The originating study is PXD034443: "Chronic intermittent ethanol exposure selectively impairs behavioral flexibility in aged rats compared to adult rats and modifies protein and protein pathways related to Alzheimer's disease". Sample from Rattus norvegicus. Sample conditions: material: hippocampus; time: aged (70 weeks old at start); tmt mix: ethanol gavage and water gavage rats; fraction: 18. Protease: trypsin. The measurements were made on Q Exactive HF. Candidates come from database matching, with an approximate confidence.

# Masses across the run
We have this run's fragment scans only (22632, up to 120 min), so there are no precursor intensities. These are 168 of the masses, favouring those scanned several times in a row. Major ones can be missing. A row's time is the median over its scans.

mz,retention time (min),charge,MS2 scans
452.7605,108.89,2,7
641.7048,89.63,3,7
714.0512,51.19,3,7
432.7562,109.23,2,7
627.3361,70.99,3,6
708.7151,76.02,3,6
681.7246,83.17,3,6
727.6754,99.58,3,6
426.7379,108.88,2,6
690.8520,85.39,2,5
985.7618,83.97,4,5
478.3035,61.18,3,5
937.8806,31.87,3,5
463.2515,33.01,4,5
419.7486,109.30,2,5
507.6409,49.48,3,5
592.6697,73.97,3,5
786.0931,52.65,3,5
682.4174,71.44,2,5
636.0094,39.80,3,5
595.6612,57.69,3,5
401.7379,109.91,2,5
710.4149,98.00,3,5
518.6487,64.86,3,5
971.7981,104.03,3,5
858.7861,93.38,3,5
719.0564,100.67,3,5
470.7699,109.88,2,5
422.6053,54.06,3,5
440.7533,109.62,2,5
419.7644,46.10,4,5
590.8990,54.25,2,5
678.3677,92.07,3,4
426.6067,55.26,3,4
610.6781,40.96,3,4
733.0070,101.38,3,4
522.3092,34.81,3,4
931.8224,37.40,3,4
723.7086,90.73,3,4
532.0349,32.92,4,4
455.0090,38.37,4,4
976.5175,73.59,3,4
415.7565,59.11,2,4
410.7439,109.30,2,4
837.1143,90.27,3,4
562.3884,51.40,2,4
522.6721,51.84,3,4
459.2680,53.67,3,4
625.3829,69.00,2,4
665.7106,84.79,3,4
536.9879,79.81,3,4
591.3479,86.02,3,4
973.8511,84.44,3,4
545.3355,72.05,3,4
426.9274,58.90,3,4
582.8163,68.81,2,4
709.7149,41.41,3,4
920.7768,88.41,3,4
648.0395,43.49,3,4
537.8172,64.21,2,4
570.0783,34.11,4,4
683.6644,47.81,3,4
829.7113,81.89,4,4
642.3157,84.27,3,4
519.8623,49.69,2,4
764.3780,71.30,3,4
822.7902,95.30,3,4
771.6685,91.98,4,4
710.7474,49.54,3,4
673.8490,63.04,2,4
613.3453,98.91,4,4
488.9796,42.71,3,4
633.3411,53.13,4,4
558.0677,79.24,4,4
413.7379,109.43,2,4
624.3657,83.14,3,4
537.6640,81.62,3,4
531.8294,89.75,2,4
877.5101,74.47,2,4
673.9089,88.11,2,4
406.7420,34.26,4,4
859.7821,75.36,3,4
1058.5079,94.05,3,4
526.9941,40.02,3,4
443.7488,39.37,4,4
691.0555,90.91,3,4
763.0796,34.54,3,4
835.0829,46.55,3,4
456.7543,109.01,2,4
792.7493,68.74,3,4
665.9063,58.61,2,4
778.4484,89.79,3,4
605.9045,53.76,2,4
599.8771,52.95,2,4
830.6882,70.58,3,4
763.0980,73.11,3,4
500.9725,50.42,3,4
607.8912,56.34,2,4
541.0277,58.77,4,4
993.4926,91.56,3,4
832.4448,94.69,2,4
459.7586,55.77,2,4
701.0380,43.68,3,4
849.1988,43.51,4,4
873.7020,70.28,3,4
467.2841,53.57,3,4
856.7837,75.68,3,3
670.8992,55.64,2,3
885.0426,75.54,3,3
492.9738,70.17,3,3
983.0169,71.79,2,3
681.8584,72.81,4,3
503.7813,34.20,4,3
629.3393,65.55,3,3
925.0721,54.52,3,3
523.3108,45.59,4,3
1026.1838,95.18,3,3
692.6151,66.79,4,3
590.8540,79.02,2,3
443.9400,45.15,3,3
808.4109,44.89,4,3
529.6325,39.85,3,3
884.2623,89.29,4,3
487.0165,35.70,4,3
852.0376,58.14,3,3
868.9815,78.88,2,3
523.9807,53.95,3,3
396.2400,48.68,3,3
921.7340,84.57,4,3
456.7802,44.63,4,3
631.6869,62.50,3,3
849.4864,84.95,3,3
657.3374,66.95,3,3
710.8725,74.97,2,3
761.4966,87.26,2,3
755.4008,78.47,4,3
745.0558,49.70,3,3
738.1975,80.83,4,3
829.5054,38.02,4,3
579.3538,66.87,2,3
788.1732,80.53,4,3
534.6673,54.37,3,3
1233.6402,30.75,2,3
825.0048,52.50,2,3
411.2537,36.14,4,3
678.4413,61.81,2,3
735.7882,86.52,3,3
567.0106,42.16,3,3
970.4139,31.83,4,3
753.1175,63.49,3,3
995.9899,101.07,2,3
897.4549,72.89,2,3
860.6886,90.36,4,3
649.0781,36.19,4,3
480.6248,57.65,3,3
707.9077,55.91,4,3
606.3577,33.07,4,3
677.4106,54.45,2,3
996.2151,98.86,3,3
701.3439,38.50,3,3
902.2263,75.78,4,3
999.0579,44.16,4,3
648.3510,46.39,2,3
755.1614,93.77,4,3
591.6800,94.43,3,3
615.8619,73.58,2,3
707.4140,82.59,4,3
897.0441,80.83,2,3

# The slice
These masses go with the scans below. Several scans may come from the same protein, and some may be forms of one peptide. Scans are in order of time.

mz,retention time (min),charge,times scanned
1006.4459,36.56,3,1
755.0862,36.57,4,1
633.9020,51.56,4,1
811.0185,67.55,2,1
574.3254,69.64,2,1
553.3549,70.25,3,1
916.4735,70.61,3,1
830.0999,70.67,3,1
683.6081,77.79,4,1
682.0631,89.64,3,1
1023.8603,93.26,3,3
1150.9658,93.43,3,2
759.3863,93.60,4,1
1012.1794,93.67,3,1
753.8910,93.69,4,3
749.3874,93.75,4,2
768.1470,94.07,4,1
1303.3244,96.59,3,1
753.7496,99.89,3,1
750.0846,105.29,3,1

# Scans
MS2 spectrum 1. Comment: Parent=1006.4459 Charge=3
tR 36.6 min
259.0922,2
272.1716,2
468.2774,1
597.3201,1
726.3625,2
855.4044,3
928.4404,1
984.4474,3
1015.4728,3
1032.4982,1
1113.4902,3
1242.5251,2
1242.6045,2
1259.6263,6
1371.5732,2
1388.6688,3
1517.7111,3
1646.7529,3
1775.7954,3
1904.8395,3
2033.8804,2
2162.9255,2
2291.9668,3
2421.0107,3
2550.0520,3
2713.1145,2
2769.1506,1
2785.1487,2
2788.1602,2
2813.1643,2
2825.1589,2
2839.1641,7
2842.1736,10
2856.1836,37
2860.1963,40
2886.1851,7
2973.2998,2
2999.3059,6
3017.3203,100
Candidate sequences:
  [+304.2071]-YEEEEEEEEEEGGISTQQC[+57.0215]RPR - 99%
Protein: Prickle planar cell polarity protein 2 (Prickle2, A0ABK0LLG8)
Matched peaks: 3017.3203 parent | 1259.6263 y_11 | 984.4474 b_5 | 1113.4902 b_6 | 1015.4728 y_8-NH3 | 1388.6688 y_12 | 2550.0520 y_21 | 2421.0107 y_20 | 1517.7111 y_13 | 1646.7529 y_14 | 855.4044 b_4 | 1904.8395 y_16 | 2291.9668 y_19 | 1775.7954 y_15 | 272.1716 y_2 | 2162.9255 y_18 | 2033.8804 y_17 | 1371.5732 b_8 | 726.3625 b_3 | 1242.6045 y_11-NH3 | 1242.5251 b_7 | 468.2774 b_1 | 597.3201 b_2 | 1032.4982 y_8 | 928.4404 y_7-NH3

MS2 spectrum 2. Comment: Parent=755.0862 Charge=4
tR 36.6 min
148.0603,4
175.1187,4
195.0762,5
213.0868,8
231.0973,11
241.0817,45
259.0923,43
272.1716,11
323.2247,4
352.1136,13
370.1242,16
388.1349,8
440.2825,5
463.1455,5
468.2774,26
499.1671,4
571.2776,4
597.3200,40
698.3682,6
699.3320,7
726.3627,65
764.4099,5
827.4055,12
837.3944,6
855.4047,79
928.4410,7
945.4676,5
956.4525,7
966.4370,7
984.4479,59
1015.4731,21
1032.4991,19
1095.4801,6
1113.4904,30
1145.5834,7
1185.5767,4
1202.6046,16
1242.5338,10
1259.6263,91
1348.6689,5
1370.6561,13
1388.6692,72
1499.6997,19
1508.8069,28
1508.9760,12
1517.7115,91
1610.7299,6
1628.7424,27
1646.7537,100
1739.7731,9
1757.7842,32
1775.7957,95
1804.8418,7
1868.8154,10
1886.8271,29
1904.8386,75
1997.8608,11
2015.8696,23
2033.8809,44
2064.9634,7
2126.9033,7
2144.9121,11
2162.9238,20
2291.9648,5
Same neutral mass as scan 1, at another charge and at about the same time. Shared peaks include that scan's y_12, y_13, y_14, y_15, y_16, y_17, y_18 and y_19.
Candidate sequences:
  [+304.2071]-YEEEEEEEEEEGGISTQQC[+57.0215]RPR - 99%
Protein: Prickle planar cell polarity protein 2 (Prickle2, A0ABK0LLG8)
Matched peaks: 1646.7537 y_14 | 1775.7957 y_15 | 1259.6263 y_11 | 1517.7115 y_13 | 855.4047 b_4 | 1904.8386 y_16 | 1388.6692 y_12 | 726.3627 b_3 | 984.4479 b_5 | 241.0817 EE-H2O internal | 2033.8809 y_17 | 259.0923 EE internal | 597.3200 b_2 | 1757.7842 y_15-H2O | 1113.4904 b_6 | 1886.8271 y_16-H2O | 1628.7424 y_14-H2O | 468.2774 b_1 | 2015.8696 y_17-H2O | 1015.4731 y_8-NH3 | 2162.9238 y_18 | 1499.6997 y_13-H2O | 1032.4991 y_8 | 1202.6046 y_10 | 370.1242 EEE-H2O internal | 1370.6561 y_12-H2O | 827.4055 a_4 | 272.1716 y_2 | 2144.9121 y_18-H2O | 231.0973 EE-CO internal | 1242.5338 b_7 | 388.1349 EEE internal | 928.4410 y_7-NH3 | 956.4525 a_5 | 966.4370 b_5-H2O | 699.3320 y_5-NH3 | 1145.5834 y_9 | 698.3682 a_3 | 837.3944 b_4-H2O | 1095.4801 b_6-H2O | 2291.9648 y_19 | 945.4676 y_7 | 440.2825 a_1 | 571.2776 y_4-NH3 | 175.1187 y_1 | 1185.5767 y_10-NH3

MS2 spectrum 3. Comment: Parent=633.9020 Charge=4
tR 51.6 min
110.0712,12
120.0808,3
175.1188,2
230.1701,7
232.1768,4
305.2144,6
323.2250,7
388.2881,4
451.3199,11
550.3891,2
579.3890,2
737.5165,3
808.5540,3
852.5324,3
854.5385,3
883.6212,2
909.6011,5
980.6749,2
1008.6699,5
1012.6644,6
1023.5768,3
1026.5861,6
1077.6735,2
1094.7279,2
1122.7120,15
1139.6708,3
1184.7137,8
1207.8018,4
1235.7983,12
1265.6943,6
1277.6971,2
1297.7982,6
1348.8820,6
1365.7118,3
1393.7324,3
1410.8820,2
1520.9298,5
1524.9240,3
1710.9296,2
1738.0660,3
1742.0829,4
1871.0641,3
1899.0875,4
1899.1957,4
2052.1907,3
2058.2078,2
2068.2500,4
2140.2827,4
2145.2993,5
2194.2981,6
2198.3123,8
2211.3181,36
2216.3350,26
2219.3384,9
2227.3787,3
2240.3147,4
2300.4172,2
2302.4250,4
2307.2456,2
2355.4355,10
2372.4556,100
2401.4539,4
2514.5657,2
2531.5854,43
Candidate sequences:
  [+304.2071]-K[+304.2071]ATVNLLGDEK[+304.2071]K[+304.2071] - 99%
Protein: Receptor expression-enhancing protein 5 (Reep5, B2RZ37)
Matched peaks: 1122.7120 b_5 | 1235.7983 b_6 | 451.3199 y_1 | 1184.7137 y_5 | 1012.6644 y_3 | 305.2144 intact tag | 1348.8820 b_7 | 1297.7982 y_6 | 909.6011 b_3 | 1008.6699 b_4 | 1520.9298 b_9 | 1207.8018 a_6 | 1524.9240 y_8 | 737.5165 b_1 | 808.5540 b_2 | 980.6749 a_4 | 1410.8820 y_7 | 883.6212 y_2

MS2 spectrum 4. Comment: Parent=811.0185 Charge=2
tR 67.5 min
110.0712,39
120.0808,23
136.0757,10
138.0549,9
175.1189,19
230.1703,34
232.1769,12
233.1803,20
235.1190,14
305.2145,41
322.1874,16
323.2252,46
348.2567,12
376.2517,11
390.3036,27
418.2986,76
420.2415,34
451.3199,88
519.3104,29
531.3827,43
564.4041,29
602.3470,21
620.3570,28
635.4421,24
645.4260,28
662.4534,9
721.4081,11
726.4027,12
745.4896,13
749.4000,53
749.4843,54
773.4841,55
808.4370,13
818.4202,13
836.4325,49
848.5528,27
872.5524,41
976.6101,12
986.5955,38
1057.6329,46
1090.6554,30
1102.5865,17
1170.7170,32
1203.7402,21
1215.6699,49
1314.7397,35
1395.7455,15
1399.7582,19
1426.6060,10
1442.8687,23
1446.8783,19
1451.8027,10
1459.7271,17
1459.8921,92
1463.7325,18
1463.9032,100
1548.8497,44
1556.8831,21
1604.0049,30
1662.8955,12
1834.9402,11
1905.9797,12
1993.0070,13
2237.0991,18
Candidate sequences:
  [+304.2071]-LINQVNAIK[+304.2071] - 99%
Protein: FRY like transcription coactivator (Fryl, D3ZQY4)
Matched peaks: 451.3199 y_1 | 418.2986 b_1 | 773.4841 b_4 | 749.4843 y_4 | 1057.6329 b_7 | 531.3827 b_2 | 872.5524 b_5 | 305.2145 intact tag | 986.5955 b_6 | 1170.7170 b_8 | 1090.6554 y_7 | 564.4041 y_2 | 645.4260 b_3 | 848.5528 y_5 | 390.3036 a_1 | 635.4421 y_3 | 1203.7402 y_8 | 745.4896 a_4 | 976.6101 y_6

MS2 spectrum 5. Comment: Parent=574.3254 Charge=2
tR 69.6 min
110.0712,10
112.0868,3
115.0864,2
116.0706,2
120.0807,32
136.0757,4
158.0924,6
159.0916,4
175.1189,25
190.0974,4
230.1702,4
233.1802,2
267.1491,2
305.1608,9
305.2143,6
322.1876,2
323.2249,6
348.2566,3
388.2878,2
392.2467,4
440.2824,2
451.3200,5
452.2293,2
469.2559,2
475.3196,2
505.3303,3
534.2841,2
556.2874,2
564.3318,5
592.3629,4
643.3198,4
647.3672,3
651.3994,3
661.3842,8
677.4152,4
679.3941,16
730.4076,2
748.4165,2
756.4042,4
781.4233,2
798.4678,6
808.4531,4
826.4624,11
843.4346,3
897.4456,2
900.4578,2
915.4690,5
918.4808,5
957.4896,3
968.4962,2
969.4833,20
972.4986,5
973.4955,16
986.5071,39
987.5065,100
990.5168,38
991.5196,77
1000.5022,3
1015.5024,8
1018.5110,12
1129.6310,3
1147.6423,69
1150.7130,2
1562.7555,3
Candidate sequences:
  [+304.2071]-SLSSFFR - 99%
Protein: Spermatogenesis-defective protein 39 homolog (Vipas39, Q5PQN6)
Matched peaks: 1147.6423 parent | 120.0807 Imm-F | 175.1189 y_1 | 679.3941 b_4 | 826.4624 b_5 | 305.1608 y_2-NH3 | 661.3842 b_4-H2O | 798.4678 a_5 | 158.0924 y_1-NH3 | 305.2143 intact tag | 392.2467 b_1 | 808.4531 b_5-H2O | 756.4042 y_6 | 592.3629 b_3 | 643.3198 y_5 | 505.3303 b_2 | 112.0868 Imm-R-NH3 | 651.3994 a_4 | 322.1876 y_2 | 452.2293 y_3-NH3 | 469.2559 y_3 | 556.2874 y_4

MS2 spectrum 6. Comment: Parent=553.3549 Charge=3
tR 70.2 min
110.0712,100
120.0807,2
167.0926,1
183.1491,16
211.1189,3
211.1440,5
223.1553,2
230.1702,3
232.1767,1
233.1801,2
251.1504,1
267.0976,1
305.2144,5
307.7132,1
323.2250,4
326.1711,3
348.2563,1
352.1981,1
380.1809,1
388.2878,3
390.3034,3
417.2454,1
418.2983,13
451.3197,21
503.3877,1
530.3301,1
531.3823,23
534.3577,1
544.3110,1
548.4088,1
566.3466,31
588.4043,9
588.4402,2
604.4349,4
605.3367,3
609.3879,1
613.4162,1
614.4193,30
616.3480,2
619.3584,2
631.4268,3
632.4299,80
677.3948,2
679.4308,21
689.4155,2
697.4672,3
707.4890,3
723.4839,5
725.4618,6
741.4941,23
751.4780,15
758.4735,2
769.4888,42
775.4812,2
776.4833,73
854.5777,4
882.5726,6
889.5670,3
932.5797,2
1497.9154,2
Candidate sequences:
  [+304.2071]-LLTHLPLDK[+304.2071] - 99%
Protein: FRY like transcription coactivator (Fryl, D3ZQY4)
Matched peaks: 110.0712 Imm-H | 632.4299 b_3 | 776.4833 y_4 | 769.4888 b_4 | 566.3466 y_2 | 614.4193 b_3-H2O | 531.3823 b_2 | 741.4941 a_4 | 451.3197 y_1 | 679.4308 y_3 | 183.1491 LP-CO internal | 751.4780 b_4-H2O | 418.2983 b_1 | 882.5726 b_5 | 305.2144 intact tag | 211.1440 LP internal | 854.5777 a_5 | 604.4349 a_3 | 326.1711 PLD internal | 390.3034 a_1 | 889.5670 y_5 | 223.1553 HL-CO internal | 758.4735 y_4-H2O | 251.1504 HL internal | 503.3877 a_2 | 352.1981 LTH internal

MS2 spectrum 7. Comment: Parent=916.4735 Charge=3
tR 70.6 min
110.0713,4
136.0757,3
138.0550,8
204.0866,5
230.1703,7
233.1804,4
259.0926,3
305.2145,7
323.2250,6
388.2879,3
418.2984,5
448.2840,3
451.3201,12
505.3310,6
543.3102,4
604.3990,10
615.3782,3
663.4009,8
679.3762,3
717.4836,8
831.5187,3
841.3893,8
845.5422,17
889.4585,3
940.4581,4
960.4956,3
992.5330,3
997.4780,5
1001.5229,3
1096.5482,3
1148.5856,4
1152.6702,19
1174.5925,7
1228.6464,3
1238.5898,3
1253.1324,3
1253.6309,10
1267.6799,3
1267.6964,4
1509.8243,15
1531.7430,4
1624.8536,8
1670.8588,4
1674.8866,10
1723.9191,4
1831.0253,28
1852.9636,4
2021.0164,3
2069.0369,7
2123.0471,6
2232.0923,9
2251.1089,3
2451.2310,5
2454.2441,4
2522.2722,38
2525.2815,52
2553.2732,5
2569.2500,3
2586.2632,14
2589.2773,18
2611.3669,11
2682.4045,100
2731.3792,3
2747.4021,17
Candidate sequences:
  [+304.2071]-M[+15.9949]NLSEEVDLEDYVARPDK[+304.2071] - 99%
Protein: 26S proteasome regulatory subunit 6B (Psmc4, Q63570)
Matched peaks: 1152.6702 y_7 | 2747.4021 parent | 1509.8243 y_10 | 451.3201 y_1 | 663.4009 y_3 | 1624.8536 y_11 | 305.2145 intact tag | 1174.5925 b_8-CH4SO | 2069.0369 y_15 | 1723.9191 y_12 | 1267.6964 y_8 | 1148.5856 y_17^2+ | 1531.7430 b_11-CH4SO | 1852.9636 y_13 | 1238.5898 b_8 | 960.4956 b_6-CH4SO | 2021.0164 b_15-CH4SO | 136.0757 Imm-Y | 679.3762 b_3 | 615.3782 b_3-CH4SO

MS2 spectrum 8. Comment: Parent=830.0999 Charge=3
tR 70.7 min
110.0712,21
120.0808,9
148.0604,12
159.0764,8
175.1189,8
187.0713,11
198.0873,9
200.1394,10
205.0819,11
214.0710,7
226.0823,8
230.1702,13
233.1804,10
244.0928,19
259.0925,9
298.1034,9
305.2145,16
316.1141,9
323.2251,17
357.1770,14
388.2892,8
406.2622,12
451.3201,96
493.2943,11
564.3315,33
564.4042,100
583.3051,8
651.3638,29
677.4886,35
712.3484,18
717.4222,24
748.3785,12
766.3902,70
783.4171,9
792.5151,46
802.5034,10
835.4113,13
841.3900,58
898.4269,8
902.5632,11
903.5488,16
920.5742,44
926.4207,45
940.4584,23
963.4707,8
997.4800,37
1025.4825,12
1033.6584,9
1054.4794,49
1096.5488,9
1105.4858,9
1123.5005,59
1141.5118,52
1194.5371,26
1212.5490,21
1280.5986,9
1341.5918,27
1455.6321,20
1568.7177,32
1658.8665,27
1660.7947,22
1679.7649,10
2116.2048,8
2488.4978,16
Candidate sequences:
  [+304.2071]-TSASDC[+57.0215]QSAENIQDILK[+304.2071] - 99%
Protein: RCG45495, isoform CRA_a (Golga2, A6JU51)
Matched peaks: 564.4042 y_2 | 451.3201 y_1 | 766.3902 b_5 | 1123.5005 b_8-H2O | 1141.5118 b_8 | 1054.4794 b_7 | 792.5151 y_4 | 926.4207 b_6 | 920.5742 y_5 | 677.4886 y_3 | 564.3315 b_3 | 1568.7177 b_12 | 651.3638 b_4 | 1341.5918 b_10 | 1194.5371 b_9-H2O | 1212.5490 b_9 | 1455.6321 b_11 | 244.0928 EN internal | 903.5488 y_5-NH3 | 305.2145 intact tag | 357.1770 ENI internal | 406.2622 b_1 | 748.3785 b_5-H2O | 902.5632 y_5-H2O | 493.2943 b_2 | 1679.7649 b_13-NH3 | 1033.6584 y_6 | 159.0764 SA internal | 898.4269 a_6 | 226.0823 EN-H2O internal

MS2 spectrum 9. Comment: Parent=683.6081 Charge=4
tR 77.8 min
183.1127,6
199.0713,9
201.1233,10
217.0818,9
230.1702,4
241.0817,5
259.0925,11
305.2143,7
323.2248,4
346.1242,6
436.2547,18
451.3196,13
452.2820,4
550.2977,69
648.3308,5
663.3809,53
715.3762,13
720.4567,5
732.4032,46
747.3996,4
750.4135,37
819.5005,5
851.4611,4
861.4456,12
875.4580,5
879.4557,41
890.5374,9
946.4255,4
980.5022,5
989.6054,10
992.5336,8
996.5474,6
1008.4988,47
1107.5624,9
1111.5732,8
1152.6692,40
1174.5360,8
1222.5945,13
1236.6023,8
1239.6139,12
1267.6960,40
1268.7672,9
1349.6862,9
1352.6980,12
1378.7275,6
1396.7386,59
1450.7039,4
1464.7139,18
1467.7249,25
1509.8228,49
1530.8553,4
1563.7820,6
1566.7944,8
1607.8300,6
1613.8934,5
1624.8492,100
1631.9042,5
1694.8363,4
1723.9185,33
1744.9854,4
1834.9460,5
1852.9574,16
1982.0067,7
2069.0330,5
Relative to scan 7, the neutral mass is about 16.00 Da lighter. The peaks in common include that scan's y_1, y_7, y_8, y_10, y_11, y_12 and y_13. Moved by the same mass: that scan's b_3 to 663.3809, b_8 to 1222.5945.
Candidate sequences:
  [+304.2071]-MNLSEEVDLEDYVARPDK[+304.2071] - 99%
Protein: 26S proteasome regulatory subunit 6B (Psmc4, Q63570)
Matched peaks: 1624.8492 y_11 | 550.2977 b_2 | 1396.7386 y_9 | 663.3809 b_3 | 1509.8228 y_10 | 1008.4988 b_6 | 732.4032 b_4-H2O | 879.4557 b_5 | 1152.6692 y_7 | 1267.6960 y_8 | 750.4135 b_4 | 1723.9185 y_12 | 1464.7139 b_10 | 436.2547 b_1 | 1852.9574 y_13 | 1222.5945 b_8 | 451.3196 y_1 | 861.4456 b_5-H2O | 259.0925 EE internal | 989.6054 y_6 | 201.1233 LS internal | 1107.5624 b_7 | 890.5374 y_5 | 199.0713 SE-H2O internal | 217.0818 SE internal | 1982.0067 y_14 | 305.2143 intact tag | 183.1127 LS-H2O internal | 346.1242 SEE internal | 1378.7275 y_9-H2O | 1607.8300 y_11-NH3 | 819.5005 y_4 | 1834.9460 y_13-H2O | 241.0817 EE-H2O internal | 980.5022 a_6 | 2069.0330 b_15 | 851.4611 a_5

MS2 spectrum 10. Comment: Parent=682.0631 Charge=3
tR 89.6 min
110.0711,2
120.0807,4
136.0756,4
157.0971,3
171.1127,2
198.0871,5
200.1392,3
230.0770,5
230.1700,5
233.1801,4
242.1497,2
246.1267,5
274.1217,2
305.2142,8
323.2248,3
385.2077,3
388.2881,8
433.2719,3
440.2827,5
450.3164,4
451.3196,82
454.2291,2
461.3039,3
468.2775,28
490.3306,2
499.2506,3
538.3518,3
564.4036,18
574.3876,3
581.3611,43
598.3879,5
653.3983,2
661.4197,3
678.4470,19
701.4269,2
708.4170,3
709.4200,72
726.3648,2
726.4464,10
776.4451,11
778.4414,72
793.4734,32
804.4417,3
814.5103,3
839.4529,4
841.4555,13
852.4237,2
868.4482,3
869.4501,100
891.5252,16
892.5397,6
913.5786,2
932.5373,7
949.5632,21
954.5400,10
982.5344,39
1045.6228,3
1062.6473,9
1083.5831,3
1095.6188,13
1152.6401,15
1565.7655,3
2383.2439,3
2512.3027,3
Candidate sequences:
  [+304.2071]-YLQC[+57.0215]ILGVDNIK[+304.2071] - 99%
Protein: Asparaginyl-tRNA synthetase (Nars2, A0A8I6A5J1)
Matched peaks: 869.4501 b_4 | 451.3196 y_1 | 709.4200 b_3 | 581.3611 b_2 | 982.5344 b_5 | 793.4734 y_4 | 468.2775 b_1 | 949.5632 y_6 | 678.4470 y_3 | 564.4036 y_2 | 1152.6401 b_7 | 1095.6188 b_6 | 841.4555 a_4 | 776.4451 y_4-NH3 | 954.5400 a_5 | 1062.6473 y_7 | 305.2142 intact tag | 932.5373 y_6-NH3 | 892.5397 y_5 | 440.2827 a_1 | 246.1267 C[+57.0215]I-CO internal | 230.0770 DN internal | 136.0756 Imm-Y | 385.2077 LGVD internal | 661.4197 y_3-NH3 | 1045.6228 y_7-NH3 | 157.0971 GV internal | 242.1497 LQ internal | 274.1217 C[+57.0215]I internal | 852.4237 b_4-NH3 | 171.1127 LG internal

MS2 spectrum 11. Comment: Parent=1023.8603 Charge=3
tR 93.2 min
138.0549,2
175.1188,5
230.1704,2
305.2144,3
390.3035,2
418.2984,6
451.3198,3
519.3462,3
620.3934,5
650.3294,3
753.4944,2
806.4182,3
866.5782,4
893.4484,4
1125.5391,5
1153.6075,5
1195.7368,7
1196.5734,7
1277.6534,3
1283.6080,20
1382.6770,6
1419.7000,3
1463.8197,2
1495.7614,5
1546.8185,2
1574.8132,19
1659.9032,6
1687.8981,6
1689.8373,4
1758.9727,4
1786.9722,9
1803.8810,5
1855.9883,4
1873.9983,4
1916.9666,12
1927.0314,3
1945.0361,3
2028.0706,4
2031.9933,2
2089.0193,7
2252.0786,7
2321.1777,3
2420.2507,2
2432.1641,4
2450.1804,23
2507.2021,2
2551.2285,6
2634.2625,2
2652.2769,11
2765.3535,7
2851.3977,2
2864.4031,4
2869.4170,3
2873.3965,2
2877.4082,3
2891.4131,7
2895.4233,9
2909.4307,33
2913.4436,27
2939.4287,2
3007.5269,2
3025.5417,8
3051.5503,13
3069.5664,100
Candidate sequences:
  [+304.2071]-LTTPTYGDLNH[+57.0215]LVSATMSGVTTC[+57.0215]LR - 90%
Protein: Tubulin beta-5 chain (Tubb5, P69897) (or a close relative)
Matched peaks: 3069.5664 parent | 2450.1804 y_22 | 1283.6080 y_12 | 1574.8132 b_11 | 1916.9666 y_17 | 2652.2769 y_24 | 1786.9722 b_13 | 2089.0193 y_19 | 2765.3535 b_23-NH3 | 2252.0786 y_20 | 1196.5734 y_11 | 1659.9032 a_12 | 1687.8981 b_12 | 418.2984 b_1 | 2551.2285 y_23 | 1382.6770 y_13 | 1125.5391 y_10 | 620.3934 b_3 | 1803.8810 y_16 | 1495.7614 y_14 | 175.1188 y_1 | 1153.6075 b_8 | 1873.9983 b_14 | 2432.1641 y_22-H2O | 1758.9727 a_13 | 2028.0706 b_16-H2O | 1689.8373 y_15 | 893.4484 y_8 | 1855.9883 b_14-H2O | 806.4182 y_7 | 519.3462 b_2 | 2321.1777 b_19 | 1945.0361 b_15 | 305.2144 intact tag | 650.3294 y_5 | 1927.0314 b_15-H2O | 2031.9933 y_18 | 2420.2507 b_20 | 390.3035 a_1 | 2634.2625 y_24-H2O | 1546.8185 a_11

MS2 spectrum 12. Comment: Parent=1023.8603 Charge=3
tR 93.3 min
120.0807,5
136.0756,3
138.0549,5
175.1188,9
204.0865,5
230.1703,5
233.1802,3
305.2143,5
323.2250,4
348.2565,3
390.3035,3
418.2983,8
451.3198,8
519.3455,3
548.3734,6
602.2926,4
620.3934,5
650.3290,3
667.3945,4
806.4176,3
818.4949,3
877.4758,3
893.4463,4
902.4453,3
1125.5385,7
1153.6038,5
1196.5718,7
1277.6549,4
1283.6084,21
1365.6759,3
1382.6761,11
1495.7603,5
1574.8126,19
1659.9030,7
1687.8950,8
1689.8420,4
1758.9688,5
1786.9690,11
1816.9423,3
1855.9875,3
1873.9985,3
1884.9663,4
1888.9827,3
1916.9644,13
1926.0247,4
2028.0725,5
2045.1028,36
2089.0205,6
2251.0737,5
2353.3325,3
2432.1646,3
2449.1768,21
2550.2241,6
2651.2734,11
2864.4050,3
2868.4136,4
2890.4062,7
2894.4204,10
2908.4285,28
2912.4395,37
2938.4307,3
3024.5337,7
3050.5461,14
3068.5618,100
Same precursor as scan 11 and at about the same time. Shared peaks include that scan's y_10, y_11, y_12, y_13, y_14, y_15, y_17 and y_19.
Candidate sequences:
  [+304.2071]-LTTPTYGDLNH[+57.0215]LVSATMSGVTTC[+57.0215]LR - 90%
Protein: Tubulin beta-5 chain (Tubb5, P69897) (or a close relative)
Matched peaks: 1283.6084 y_12 | 1574.8126 b_11 | 1916.9644 y_17 | 1382.6761 y_13 | 1786.9690 b_13 | 175.1188 y_1 | 1687.8950 b_12 | 418.2983 b_1 | 1196.5718 y_11 | 1659.9030 a_12 | 1125.5385 y_10 | 2089.0205 y_19 | 1758.9688 a_13 | 305.2143 intact tag | 1153.6038 b_8 | 2028.0725 b_16-H2O | 1495.7603 y_14 | 620.3934 b_3 | 1689.8420 y_15 | 893.4463 y_8 | 806.4176 y_7 | 1873.9985 b_14 | 136.0756 Imm-Y | 519.3455 b_2 | 902.4453 y_16^2+ | 1855.9875 b_14-H2O | 2432.1646 y_22-H2O | 818.4949 b_5 | 650.3290 y_5 | 390.3035 a_1

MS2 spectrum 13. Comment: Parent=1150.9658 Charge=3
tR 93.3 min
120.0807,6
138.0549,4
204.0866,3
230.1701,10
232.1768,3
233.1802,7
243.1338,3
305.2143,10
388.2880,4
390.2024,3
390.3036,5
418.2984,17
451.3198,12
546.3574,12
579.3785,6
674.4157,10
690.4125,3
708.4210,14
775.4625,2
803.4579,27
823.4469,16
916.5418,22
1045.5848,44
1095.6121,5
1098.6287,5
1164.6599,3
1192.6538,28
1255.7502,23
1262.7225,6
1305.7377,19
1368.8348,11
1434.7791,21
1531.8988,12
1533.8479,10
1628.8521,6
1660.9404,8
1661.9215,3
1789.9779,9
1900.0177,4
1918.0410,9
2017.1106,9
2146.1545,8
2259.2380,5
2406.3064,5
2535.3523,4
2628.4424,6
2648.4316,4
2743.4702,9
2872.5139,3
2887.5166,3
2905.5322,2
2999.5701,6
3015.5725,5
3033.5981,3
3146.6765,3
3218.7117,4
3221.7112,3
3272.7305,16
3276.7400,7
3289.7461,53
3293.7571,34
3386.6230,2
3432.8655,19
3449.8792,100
Candidate sequences:
  [+304.2071]-LQQELEFLEVQEEYIK[+304.2071]DEQK[+304.2071] - 99%
Protein: 26S proteasome regulatory subunit 6B (Psmc4, Q63570)
Matched peaks: 1045.5848 b_6 | 1192.6538 b_7 | 803.4579 b_4 | 1255.7502 y_5 | 916.5418 b_5 | 1434.7791 b_9 | 1305.7377 b_8 | 418.2984 b_1 | 823.4469 y_4 | 708.4210 y_3 | 1531.8988 y_7 | 451.3198 y_1 | 546.3574 b_2 | 1368.8348 y_6 | 674.4157 b_3 | 305.2143 intact tag | 1533.8479 b_10 | 1918.0410 y_10 | 2743.4702 b_17 | 1789.9779 y_9 | 2017.1106 y_11 | 1660.9404 y_8 | 2146.1545 y_12 | 120.0807 Imm-F | 579.3785 y_2 | 2628.4424 b_16 | 390.3036 a_1 | 2259.2380 y_13 | 2406.3064 y_14 | 3015.5725 y_19-H2O | 1900.0177 y_10-H2O | 2535.3523 y_15 | 2648.4316 y_16 | 2872.5139 b_18 | 243.1338 EL internal | 690.4125 y_3-H2O | 3033.5981 y_19 | 1661.9215 b_11 | 1164.6599 a_7 | 2887.5166 y_18-H2O | 390.2024 LEF internal | 2905.5322 y_18 | 775.4625 a_4

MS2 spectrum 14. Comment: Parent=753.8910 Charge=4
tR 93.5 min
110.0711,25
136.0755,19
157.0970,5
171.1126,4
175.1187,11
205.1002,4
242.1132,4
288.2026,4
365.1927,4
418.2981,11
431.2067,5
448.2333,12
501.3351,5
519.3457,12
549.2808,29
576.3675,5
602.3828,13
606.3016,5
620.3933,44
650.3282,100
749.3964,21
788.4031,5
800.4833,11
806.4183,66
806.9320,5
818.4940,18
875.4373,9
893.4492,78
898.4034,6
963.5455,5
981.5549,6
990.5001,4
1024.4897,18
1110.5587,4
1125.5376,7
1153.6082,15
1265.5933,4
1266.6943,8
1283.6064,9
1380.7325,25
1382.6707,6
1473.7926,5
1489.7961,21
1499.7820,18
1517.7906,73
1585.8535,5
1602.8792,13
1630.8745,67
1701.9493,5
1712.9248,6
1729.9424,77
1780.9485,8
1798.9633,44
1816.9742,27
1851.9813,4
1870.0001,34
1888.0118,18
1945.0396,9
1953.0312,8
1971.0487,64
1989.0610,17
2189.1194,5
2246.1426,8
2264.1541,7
Against scan 11, this peptide measures about 57.02 Da lighter. The peaks in common include scan 11's b_8, y_1, y_5, y_7, y_8, y_10, y_12 and y_13. Moved by the same mass: scan 11's b_11 to 1517.7906, b_12 to 1630.8745, b_13 to 1729.9424, b_14 to 1816.9742, b_15 to 1888.0118.
Candidate sequences:
  [+304.2071]-LTTPTYGDLNHLVSATMSGVTTC[+57.0215]LR - 99%
Protein: Tubulin beta-5 chain (Tubb5, P69897) (or a close relative)
Matched peaks: 650.3282 y_5 | 893.4492 y_8 | 1729.9424 b_13 | 1517.7906 b_11 | 1630.8745 b_12 | 806.4183 y_7 | 1971.0487 b_16-H2O | 620.3933 b_3 | 1798.9633 b_14-H2O | 1870.0001 b_15-H2O | 549.2808 y_4 | 1816.9742 b_14 | 1380.7325 b_10 | 110.0711 Imm-H | 1489.7961 a_11 | 749.3964 y_6 | 136.0755 Imm-Y | 818.4940 b_5 | 1888.0118 b_15 | 1499.7820 b_11-H2O | 1024.4897 y_9 | 1989.0610 b_16 | 1153.6082 b_8 | 1602.8792 a_12 | 602.3828 b_3-H2O | 519.3457 b_2 | 448.2333 y_3 | 175.1187 y_1 | 418.2981 b_1 | 800.4833 b_5-H2O | 1283.6064 y_12 | 875.4373 y_8-H2O | 2246.1426 b_19-H2O | 1266.6943 b_9 | 1125.5376 y_10 | 2264.1541 b_19 | 1712.9248 b_13-NH3 | 1382.6707 y_13 | 981.5549 b_6 | 1701.9493 a_13 | 501.3351 b_2-H2O | 157.0970 GV internal | 963.5455 b_6-H2O | 806.9320 b_12-H2O^2+ | 788.4031 y_7-H2O | 431.2067 y_3-NH3 | 2189.1194 b_18-H2O | 288.2026 y_2 | 365.1927 LNH internal | 1265.5933 y_12-H2O

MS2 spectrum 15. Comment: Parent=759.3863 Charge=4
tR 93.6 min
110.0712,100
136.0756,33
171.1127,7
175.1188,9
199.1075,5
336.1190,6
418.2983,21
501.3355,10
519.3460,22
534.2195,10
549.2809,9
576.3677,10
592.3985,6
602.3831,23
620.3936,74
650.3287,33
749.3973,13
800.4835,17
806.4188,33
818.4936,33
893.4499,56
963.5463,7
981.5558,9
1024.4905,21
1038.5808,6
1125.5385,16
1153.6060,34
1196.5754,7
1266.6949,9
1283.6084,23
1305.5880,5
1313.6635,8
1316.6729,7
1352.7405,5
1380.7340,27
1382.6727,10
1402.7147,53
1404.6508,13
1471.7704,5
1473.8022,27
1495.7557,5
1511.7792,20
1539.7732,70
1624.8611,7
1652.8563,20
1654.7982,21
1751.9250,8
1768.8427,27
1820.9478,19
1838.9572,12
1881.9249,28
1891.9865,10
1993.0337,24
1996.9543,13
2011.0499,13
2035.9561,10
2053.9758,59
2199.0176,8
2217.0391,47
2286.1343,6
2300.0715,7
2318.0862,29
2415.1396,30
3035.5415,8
Candidate sequences: no reliable match

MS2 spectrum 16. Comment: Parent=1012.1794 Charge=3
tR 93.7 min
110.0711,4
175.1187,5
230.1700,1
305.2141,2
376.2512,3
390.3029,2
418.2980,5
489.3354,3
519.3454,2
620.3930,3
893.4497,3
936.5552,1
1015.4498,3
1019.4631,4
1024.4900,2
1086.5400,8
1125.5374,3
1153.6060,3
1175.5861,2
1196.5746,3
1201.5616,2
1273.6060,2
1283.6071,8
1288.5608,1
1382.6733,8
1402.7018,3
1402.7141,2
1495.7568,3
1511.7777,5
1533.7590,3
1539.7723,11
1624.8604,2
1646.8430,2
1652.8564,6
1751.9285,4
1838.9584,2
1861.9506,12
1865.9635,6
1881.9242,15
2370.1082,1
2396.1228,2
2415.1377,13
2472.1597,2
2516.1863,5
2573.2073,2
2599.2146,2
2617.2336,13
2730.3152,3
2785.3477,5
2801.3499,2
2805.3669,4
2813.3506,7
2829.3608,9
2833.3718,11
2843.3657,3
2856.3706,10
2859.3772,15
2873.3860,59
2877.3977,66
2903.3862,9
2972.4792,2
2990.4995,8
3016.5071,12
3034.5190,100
Compared with scan 14, the neutral mass is about 21.98 Da heavier. Recurring here: that scan's b_2, b_3, y_1, y_8, y_9, y_10, y_12 and y_13. Moved by the same mass: scan 14's b_8 to 1175.5861, b_10 to 1402.7141, b_11 to 1539.7723, b_12 to 1652.8564, b_13 to 1751.9285.
Candidate sequences:
  [+304.2071]-LTTPTYGDLNHLVSATMSGVTTC[+57.0215]LR and a sodium ion in place of a proton (+21.982 Da), position not fixed by the fragments - 90%
Protein: Tubulin beta-5 chain (Tubb5, P69897) (or a close relative)
Matched peaks: 3034.5190 parent | 2617.2336 y_24 | 2415.1377 y_22 | 1539.7723 b_11 | 1382.6733 y_13 | 1283.6071 y_12 | 1652.8564 b_12 | 1511.7777 a_11 | 175.1187 y_1 | 418.2980 b_1 | 2516.1863 y_23 | 1751.9285 b_13 | 110.0711 Imm-H | 620.3930 b_3 | 1495.7568 y_14 | 1125.5374 y_10 | 2730.3152 b_23-NH3 | 2843.3657 b_24-NH3 | 893.4497 y_8 | 1196.5746 y_11 | 1402.7141 b_10 | 305.2141 intact tag | 519.3454 b_2 | 1024.4900 y_9 | 1624.8604 a_12 | 390.3029 a_1 | 2599.2146 y_24-H2O | 1175.5861 b_8 | 1838.9584 b_14

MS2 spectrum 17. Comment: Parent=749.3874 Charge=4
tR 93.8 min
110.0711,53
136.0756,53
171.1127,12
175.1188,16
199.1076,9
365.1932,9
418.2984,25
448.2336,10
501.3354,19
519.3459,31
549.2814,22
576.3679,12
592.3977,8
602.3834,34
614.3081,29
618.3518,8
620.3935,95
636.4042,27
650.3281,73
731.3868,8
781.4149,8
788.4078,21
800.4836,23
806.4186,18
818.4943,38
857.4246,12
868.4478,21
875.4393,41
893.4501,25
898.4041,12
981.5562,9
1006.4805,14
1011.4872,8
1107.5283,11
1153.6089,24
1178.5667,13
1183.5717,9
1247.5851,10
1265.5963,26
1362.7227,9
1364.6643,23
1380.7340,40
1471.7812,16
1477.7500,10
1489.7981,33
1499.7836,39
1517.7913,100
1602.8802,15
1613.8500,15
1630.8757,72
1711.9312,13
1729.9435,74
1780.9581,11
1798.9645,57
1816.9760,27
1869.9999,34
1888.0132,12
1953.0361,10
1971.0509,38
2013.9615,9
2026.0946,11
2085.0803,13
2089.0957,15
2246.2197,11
Relative to scan 14, the neutral mass is about 18.01 Da lighter. Recurring here: scan 14's b_13, b_14, b_15, y_1, y_3, y_4, y_5 and y_7. Moved by the same mass: that scan's y_8 to 875.4393, y_9 to 1006.4805, y_10 to 1107.5283, y_12 to 1265.5963, y_13 to 1364.6643.
Candidate sequences:
  [+304.2071]-LTTPTYGDLNHLVSATMS[-18.0106]GVTTC[+57.0215]LR - 65%
  [+304.2071]-LTTPTYGDLNHLVSATMSGVT[-18.0106]TC[+57.0215]LR - 15%
  none of these - 20%
Localization is not certain.
Protein: Tubulin beta-5 chain (Tubb5, P69897) (or a close relative), if the peptide is right
Matched peaks (first sequence): 1517.7913 b_11 | 620.3935 b_3 | 1729.9435 b_13 | 650.3281 y_5 | 1630.8757 b_12 | 1798.9645 b_14-H2O | 136.0756 Imm-Y | 110.0711 Imm-H | 875.4393 y_8 | 1380.7340 b_10 | 1499.7836 b_11-H2O | 1971.0509 b_16-H2O | 818.4943 b_5 | 602.3834 b_3-H2O | 1869.9999 b_15-H2O | 1489.7981 a_11 | 519.3459 b_2 | 1816.9760 b_14 | 1265.5963 y_12 | 418.2984 b_1 | 1153.6089 b_8 | 1364.6643 y_13 | 800.4836 b_5-H2O | 549.2814 y_4 | 788.4078 y_7-H2O | 501.3354 b_2-H2O | 806.4186 y_7 | 175.1188 y_1 | 1613.8500 b_12-NH3 | 1602.8802 a_12 | 1006.4805 y_9 | 1711.9312 b_13-H2O | 1178.5667 y_11 | 857.4246 y_8-H2O | 1888.0132 b_15 | 171.1127 TP-CO internal | 1107.5283 y_10 | 1477.7500 y_14 | 448.2336 y_3 | 1247.5851 y_12-H2O | 1362.7227 b_10-H2O | 365.1932 LNH internal | 199.1076 TP internal | 981.5562 b_6 | 592.3977 a_3 | 731.3868 y_6-H2O

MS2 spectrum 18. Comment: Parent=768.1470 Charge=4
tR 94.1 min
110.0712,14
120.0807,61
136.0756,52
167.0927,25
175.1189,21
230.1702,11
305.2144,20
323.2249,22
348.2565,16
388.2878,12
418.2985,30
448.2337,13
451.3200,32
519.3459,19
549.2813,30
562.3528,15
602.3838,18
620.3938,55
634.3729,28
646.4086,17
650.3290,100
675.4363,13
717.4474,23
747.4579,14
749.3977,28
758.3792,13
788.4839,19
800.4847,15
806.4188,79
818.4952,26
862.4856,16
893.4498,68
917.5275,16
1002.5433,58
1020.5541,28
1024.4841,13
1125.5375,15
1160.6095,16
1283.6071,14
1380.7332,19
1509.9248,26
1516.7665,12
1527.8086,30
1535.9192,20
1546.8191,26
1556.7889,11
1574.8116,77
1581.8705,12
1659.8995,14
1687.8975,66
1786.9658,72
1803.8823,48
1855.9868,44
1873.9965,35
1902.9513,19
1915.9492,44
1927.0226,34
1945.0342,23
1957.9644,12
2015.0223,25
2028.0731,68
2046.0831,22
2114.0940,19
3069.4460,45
Same neutral mass as scan 11, in a different charge state. Recurring here: that scan's b_15, y_1, y_5, y_7, y_8, y_10, y_12 and y_16.
Candidate sequences:
  [+304.2071]-LTTPTYGDLNH[+57.0215]LVSATMSGVTTC[+57.0215]LR - 85%
  none of these - 15%
Protein: Tubulin beta-5 chain (Tubb5, P69897) (or a close relative)
Matched peaks: 650.3290 y_5 | 806.4188 y_7 | 1574.8116 b_11 | 1786.9658 b_13 | 2028.0731 b_16-H2O | 893.4498 y_8 | 1687.8975 b_12 | 620.3938 b_3 | 136.0756 Imm-Y | 1803.8823 y_16 | 1855.9868 b_14-H2O | 1873.9965 b_14 | 1927.0226 b_15-H2O | 549.2813 y_4 | 418.2985 b_1 | 749.3977 y_6 | 1546.8191 a_11 | 818.4952 b_5 | 717.4474 b_4 | 1945.0342 b_15 | 2046.0831 b_16 | 175.1189 y_1 | 305.2144 intact tag | 1380.7332 b_10 | 519.3459 b_2 | 602.3838 b_3-H2O | 1125.5375 y_10 | 800.4847 b_5-H2O | 1283.6071 y_12 | 1659.8995 a_12 | 110.0712 Imm-H | 1024.4841 y_9 | 448.2337 y_3 | 1556.7889 b_11-H2O

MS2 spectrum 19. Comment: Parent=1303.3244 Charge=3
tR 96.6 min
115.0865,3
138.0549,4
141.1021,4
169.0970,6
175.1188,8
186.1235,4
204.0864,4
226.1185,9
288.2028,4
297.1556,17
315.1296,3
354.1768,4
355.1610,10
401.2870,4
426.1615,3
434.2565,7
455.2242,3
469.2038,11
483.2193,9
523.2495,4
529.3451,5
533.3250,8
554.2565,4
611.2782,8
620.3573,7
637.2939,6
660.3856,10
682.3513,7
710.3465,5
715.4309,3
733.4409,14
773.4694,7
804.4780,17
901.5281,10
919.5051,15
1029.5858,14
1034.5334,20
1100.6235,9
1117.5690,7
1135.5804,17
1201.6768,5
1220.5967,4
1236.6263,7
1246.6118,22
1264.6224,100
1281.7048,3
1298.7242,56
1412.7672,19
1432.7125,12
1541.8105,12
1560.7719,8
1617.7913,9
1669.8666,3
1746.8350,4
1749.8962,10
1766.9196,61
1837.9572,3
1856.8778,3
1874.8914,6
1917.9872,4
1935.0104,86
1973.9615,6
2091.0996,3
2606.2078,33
Candidate sequences:
  [+304.2071]-EVSLADDTEPAQGEAGVPAPQENPTAQQIMQLLR - 99%
Protein: RCG45495, isoform CRA_a (Golga2, A6JU51)
Matched peaks: 1264.6224 b_9 | 1935.0104 y_17 | 1766.9196 y_15 | 1298.7242 y_11 | 1246.6118 b_9-H2O | 1034.5334 b_7 | 1412.7672 y_12 | 297.1556 PAQ internal | 1135.5804 b_8 | 804.4780 b_5 | 919.5051 b_6 | 733.4409 b_4 | 1029.5858 y_8 | 1541.8105 y_13 | 1432.7125 b_11 | 469.2038 PQEN internal | 660.3856 y_5 | 1749.8962 y_15-NH3 | 355.1610 PQE internal | 901.5281 y_7 | 226.1185 PQ internal | 1100.6235 y_9 | 1617.7913 b_13 | 483.2193 PAQGE internal | 533.3250 b_2 | 1560.7719 b_12 | 175.1188 y_1 | 1236.6263 a_9 | 620.3573 b_3 | 434.2565 b_1 | 1117.5690 b_8-H2O | 773.4694 y_6 | 1973.9615 b_17 | 1874.8914 b_16 | 169.0970 PA internal | 637.2939 PAPQEN internal | 529.3451 y_4 | 1201.6768 y_10 | 554.2565 PAQGEA internal | 523.2495 PAPQE internal | 401.2870 y_3 | 288.2028 y_2 | 1746.8350 b_14 | 1917.9872 y_17-NH3 | 354.1768 PAQG internal | 141.1021 PA-CO internal | 315.1296 QGE internal | 1837.9572 y_16 | 1281.7048 y_11-NH3 | 1669.8666 y_14 | 2091.0996 y_19 | 715.4309 b_4-H2O | 1856.8778 b_16-H2O

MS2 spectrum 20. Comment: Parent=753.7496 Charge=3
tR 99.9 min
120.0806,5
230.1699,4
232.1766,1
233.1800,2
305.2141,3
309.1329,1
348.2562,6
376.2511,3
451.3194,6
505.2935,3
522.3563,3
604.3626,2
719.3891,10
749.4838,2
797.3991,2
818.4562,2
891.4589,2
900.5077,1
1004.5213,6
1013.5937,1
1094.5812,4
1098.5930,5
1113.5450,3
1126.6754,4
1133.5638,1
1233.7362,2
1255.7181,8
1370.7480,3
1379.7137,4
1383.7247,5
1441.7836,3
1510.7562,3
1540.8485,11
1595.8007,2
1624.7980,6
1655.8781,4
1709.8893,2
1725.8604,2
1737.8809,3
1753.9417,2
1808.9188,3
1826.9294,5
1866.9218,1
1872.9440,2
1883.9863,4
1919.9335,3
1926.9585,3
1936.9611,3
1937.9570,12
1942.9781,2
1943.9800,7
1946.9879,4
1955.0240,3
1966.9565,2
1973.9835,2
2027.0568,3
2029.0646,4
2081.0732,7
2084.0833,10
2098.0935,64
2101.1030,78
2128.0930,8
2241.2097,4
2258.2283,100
Candidate sequences:
  [+304.2071]-AEVDVADELLENLAK[+304.2071] and a sodium ion in place of a proton (+21.982 Da), position not fixed by the fragments - 90%
Protein: Sad1 and UNC84 domain containing 1 (Get4, A0A8I6A965)
Matched peaks: 1540.8485 y_11 | 719.3891 b_4 | 1255.7181 y_8 | 1004.5213 b_7 | 348.2562 a_1 | 1624.7980 b_12 | 451.3194 y_1 | 1126.6754 y_7 | 1883.9863 y_14 | 1655.8781 y_12 | 1510.7562 b_11 | 1441.7836 y_10 | 376.2511 b_1 | 305.2141 intact tag | 1808.9188 b_14 | 522.3563 y_2 | 1737.8809 b_13 | 505.2935 b_2 | 1370.7480 y_9 | 749.4838 y_4 | 1709.8893 a_13 | 818.4562 b_5 | 604.3626 b_3 | 1133.5638 b_8 | 900.5077 y_5 | 1013.5937 y_6

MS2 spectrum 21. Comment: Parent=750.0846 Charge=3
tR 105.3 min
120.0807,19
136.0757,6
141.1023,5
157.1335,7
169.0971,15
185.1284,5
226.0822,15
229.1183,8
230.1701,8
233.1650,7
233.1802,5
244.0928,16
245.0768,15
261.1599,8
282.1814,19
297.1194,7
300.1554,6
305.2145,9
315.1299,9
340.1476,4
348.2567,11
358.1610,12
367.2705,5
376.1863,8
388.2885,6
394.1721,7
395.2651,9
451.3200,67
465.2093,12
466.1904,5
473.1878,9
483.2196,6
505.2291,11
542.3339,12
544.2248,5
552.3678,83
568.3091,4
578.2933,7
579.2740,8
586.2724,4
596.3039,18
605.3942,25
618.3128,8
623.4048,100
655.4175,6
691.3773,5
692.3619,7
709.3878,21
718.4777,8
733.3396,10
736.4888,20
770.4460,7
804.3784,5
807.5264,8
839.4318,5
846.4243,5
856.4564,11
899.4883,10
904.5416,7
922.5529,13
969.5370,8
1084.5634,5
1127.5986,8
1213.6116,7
Candidate sequences:
  ENAPAIIFIDEIDAIATK[+304.2071] - 99%
Protein: 26S proteasome regulatory subunit 6B (Psmc4, Q63570)
Matched peaks: 623.4048 y_3 | 552.3678 y_2 | 451.3200 y_1 | 605.3942 y_3-H2O | 709.3878 b_7 | 736.4888 y_4 | 120.0807 Imm-F | 282.1814 PAI internal | 596.3039 b_6 | 244.0928 b_2 | 245.0768 DE internal | 226.0822 b_2-H2O | 169.0971 AP internal | 922.5529 y_6 | 465.2093 b_5-H2O | 358.1610 IDE internal | 542.3339 PAIIF internal | 856.4564 b_8 | 505.2291 FIDE internal | 305.2145 intact tag | 315.1299 b_3 | 395.2651 y_5-H2O^2+ | 473.1878 DEID internal | 376.1863 FID internal | 718.4777 y_4-H2O | 807.5264 y_5 | 579.2740 b_6-NH3 | 229.1183 ID internal | 969.5370 b_9 | 261.1599 IF internal | 904.5416 y_6-H2O | 297.1194 b_3-H2O | 692.3619 b_7-NH3 | 394.1721 b_4-H2O | 233.1650 IF-CO internal | 157.1335 AI-CO internal | 1213.6116 b_11 | 578.2933 b_6-H2O | 655.4175 PAIIFI internal | 483.2196 b_5 | 300.1554 IDA internal | 839.4318 b_8-NH3 | 141.1023 AP-CO internal | 466.1904 b_5-NH3 | 691.3773 b_7-H2O | 185.1284 AI internal | 1084.5634 b_10 | 340.1476 IDE-H2O internal | 568.3091 a_6

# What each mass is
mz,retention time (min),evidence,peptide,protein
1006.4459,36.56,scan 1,[+304.2071]-YEEEEEEEEEEGGISTQQC[+57.0215]RPR,Prickle2
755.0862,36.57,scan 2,[+304.2071]-YEEEEEEEEEEGGISTQQC[+57.0215]RPR,Prickle2
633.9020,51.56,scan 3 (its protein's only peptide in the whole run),[+304.2071]-K[+304.2071]ATVNLLGDEK[+304.2071]K[+304.2071],Reep5 (rests on one peptide)
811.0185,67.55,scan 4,[+304.2071]-LINQVNAIK[+304.2071],Fryl
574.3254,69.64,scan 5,[+304.2071]-SLSSFFR,Vipas39
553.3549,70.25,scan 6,[+304.2071]-LLTHLPLDK[+304.2071],Fryl
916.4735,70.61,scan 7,[+304.2071]-M[+15.9949]NLSEEVDLEDYVARPDK[+304.2071],Psmc4
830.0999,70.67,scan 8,[+304.2071]-TSASDC[+57.0215]QSAENIQDILK[+304.2071],Golga2
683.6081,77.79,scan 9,[+304.2071]-MNLSEEVDLEDYVARPDK[+304.2071],Psmc4
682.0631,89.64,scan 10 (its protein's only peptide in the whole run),[+304.2071]-YLQC[+57.0215]ILGVDNIK[+304.2071],Nars2 (rests on one peptide)
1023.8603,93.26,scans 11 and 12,[+304.2071]-LTTPTYGDLNH[+57.0215]LVSATMSGVTTC[+57.0215]LR,Tubb5 (or a close relative)
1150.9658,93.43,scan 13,[+304.2071]-LQQELEFLEVQEEYIK[+304.2071]DEQK[+304.2071],Psmc4
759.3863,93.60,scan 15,unassigned,-
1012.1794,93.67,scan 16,"[+304.2071]-LTTPTYGDLNHLVSATMSGVTTC[+57.0215]LR plus a sodium ion in place of a proton (+21.982 Da), site not determined",Tubb5 (or a close relative)
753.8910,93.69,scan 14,[+304.2071]-LTTPTYGDLNHLVSATMSGVTTC[+57.0215]LR,Tubb5 (or a close relative)
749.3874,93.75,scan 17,[+304.2071]-LTTPTYGDLNHLVSATMS[-18.0106]GVTTC[+57.0215]LR (uncertain),"Tubb5 (or a close relative), if the peptide is right"
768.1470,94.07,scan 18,[+304.2071]-LTTPTYGDLNH[+57.0215]LVSATMSGVTTC[+57.0215]LR,Tubb5 (or a close relative)
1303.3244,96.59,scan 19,[+304.2071]-EVSLADDTEPAQGEAGVPAPQENPTAQQIMQLLR,Golga2
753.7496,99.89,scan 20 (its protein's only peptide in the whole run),[+304.2071]-AEVDVADELLENLAK[+304.2071] + a sodium ion in place of a proton (+21.982 Da) (site open),Get4 (rests on one peptide)
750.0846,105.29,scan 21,ENAPAIIFIDEIDAIATK[+304.2071],Psmc4

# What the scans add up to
- Scans 4 and 6: 2 peptides of FRY like transcription coactivator (Fryl, D3ZQY4). These scans cover residues 2141-2149 and 2957-2965 of its 3118 residues.
- Scans 7, 9, 13 and 21: 3 peptides of 26S proteasome regulatory subunit 6B (Psmc4, Q63570). These scans cover residues 47-66, 256-273 and 352-369 of its 418 residues.
- Scans 8 and 19: 2 peptides of RCG45495, isoform CRA_a (Golga2, A6JU51). These scans cover residues 59-75 and 988-1021 of its 1055 residues.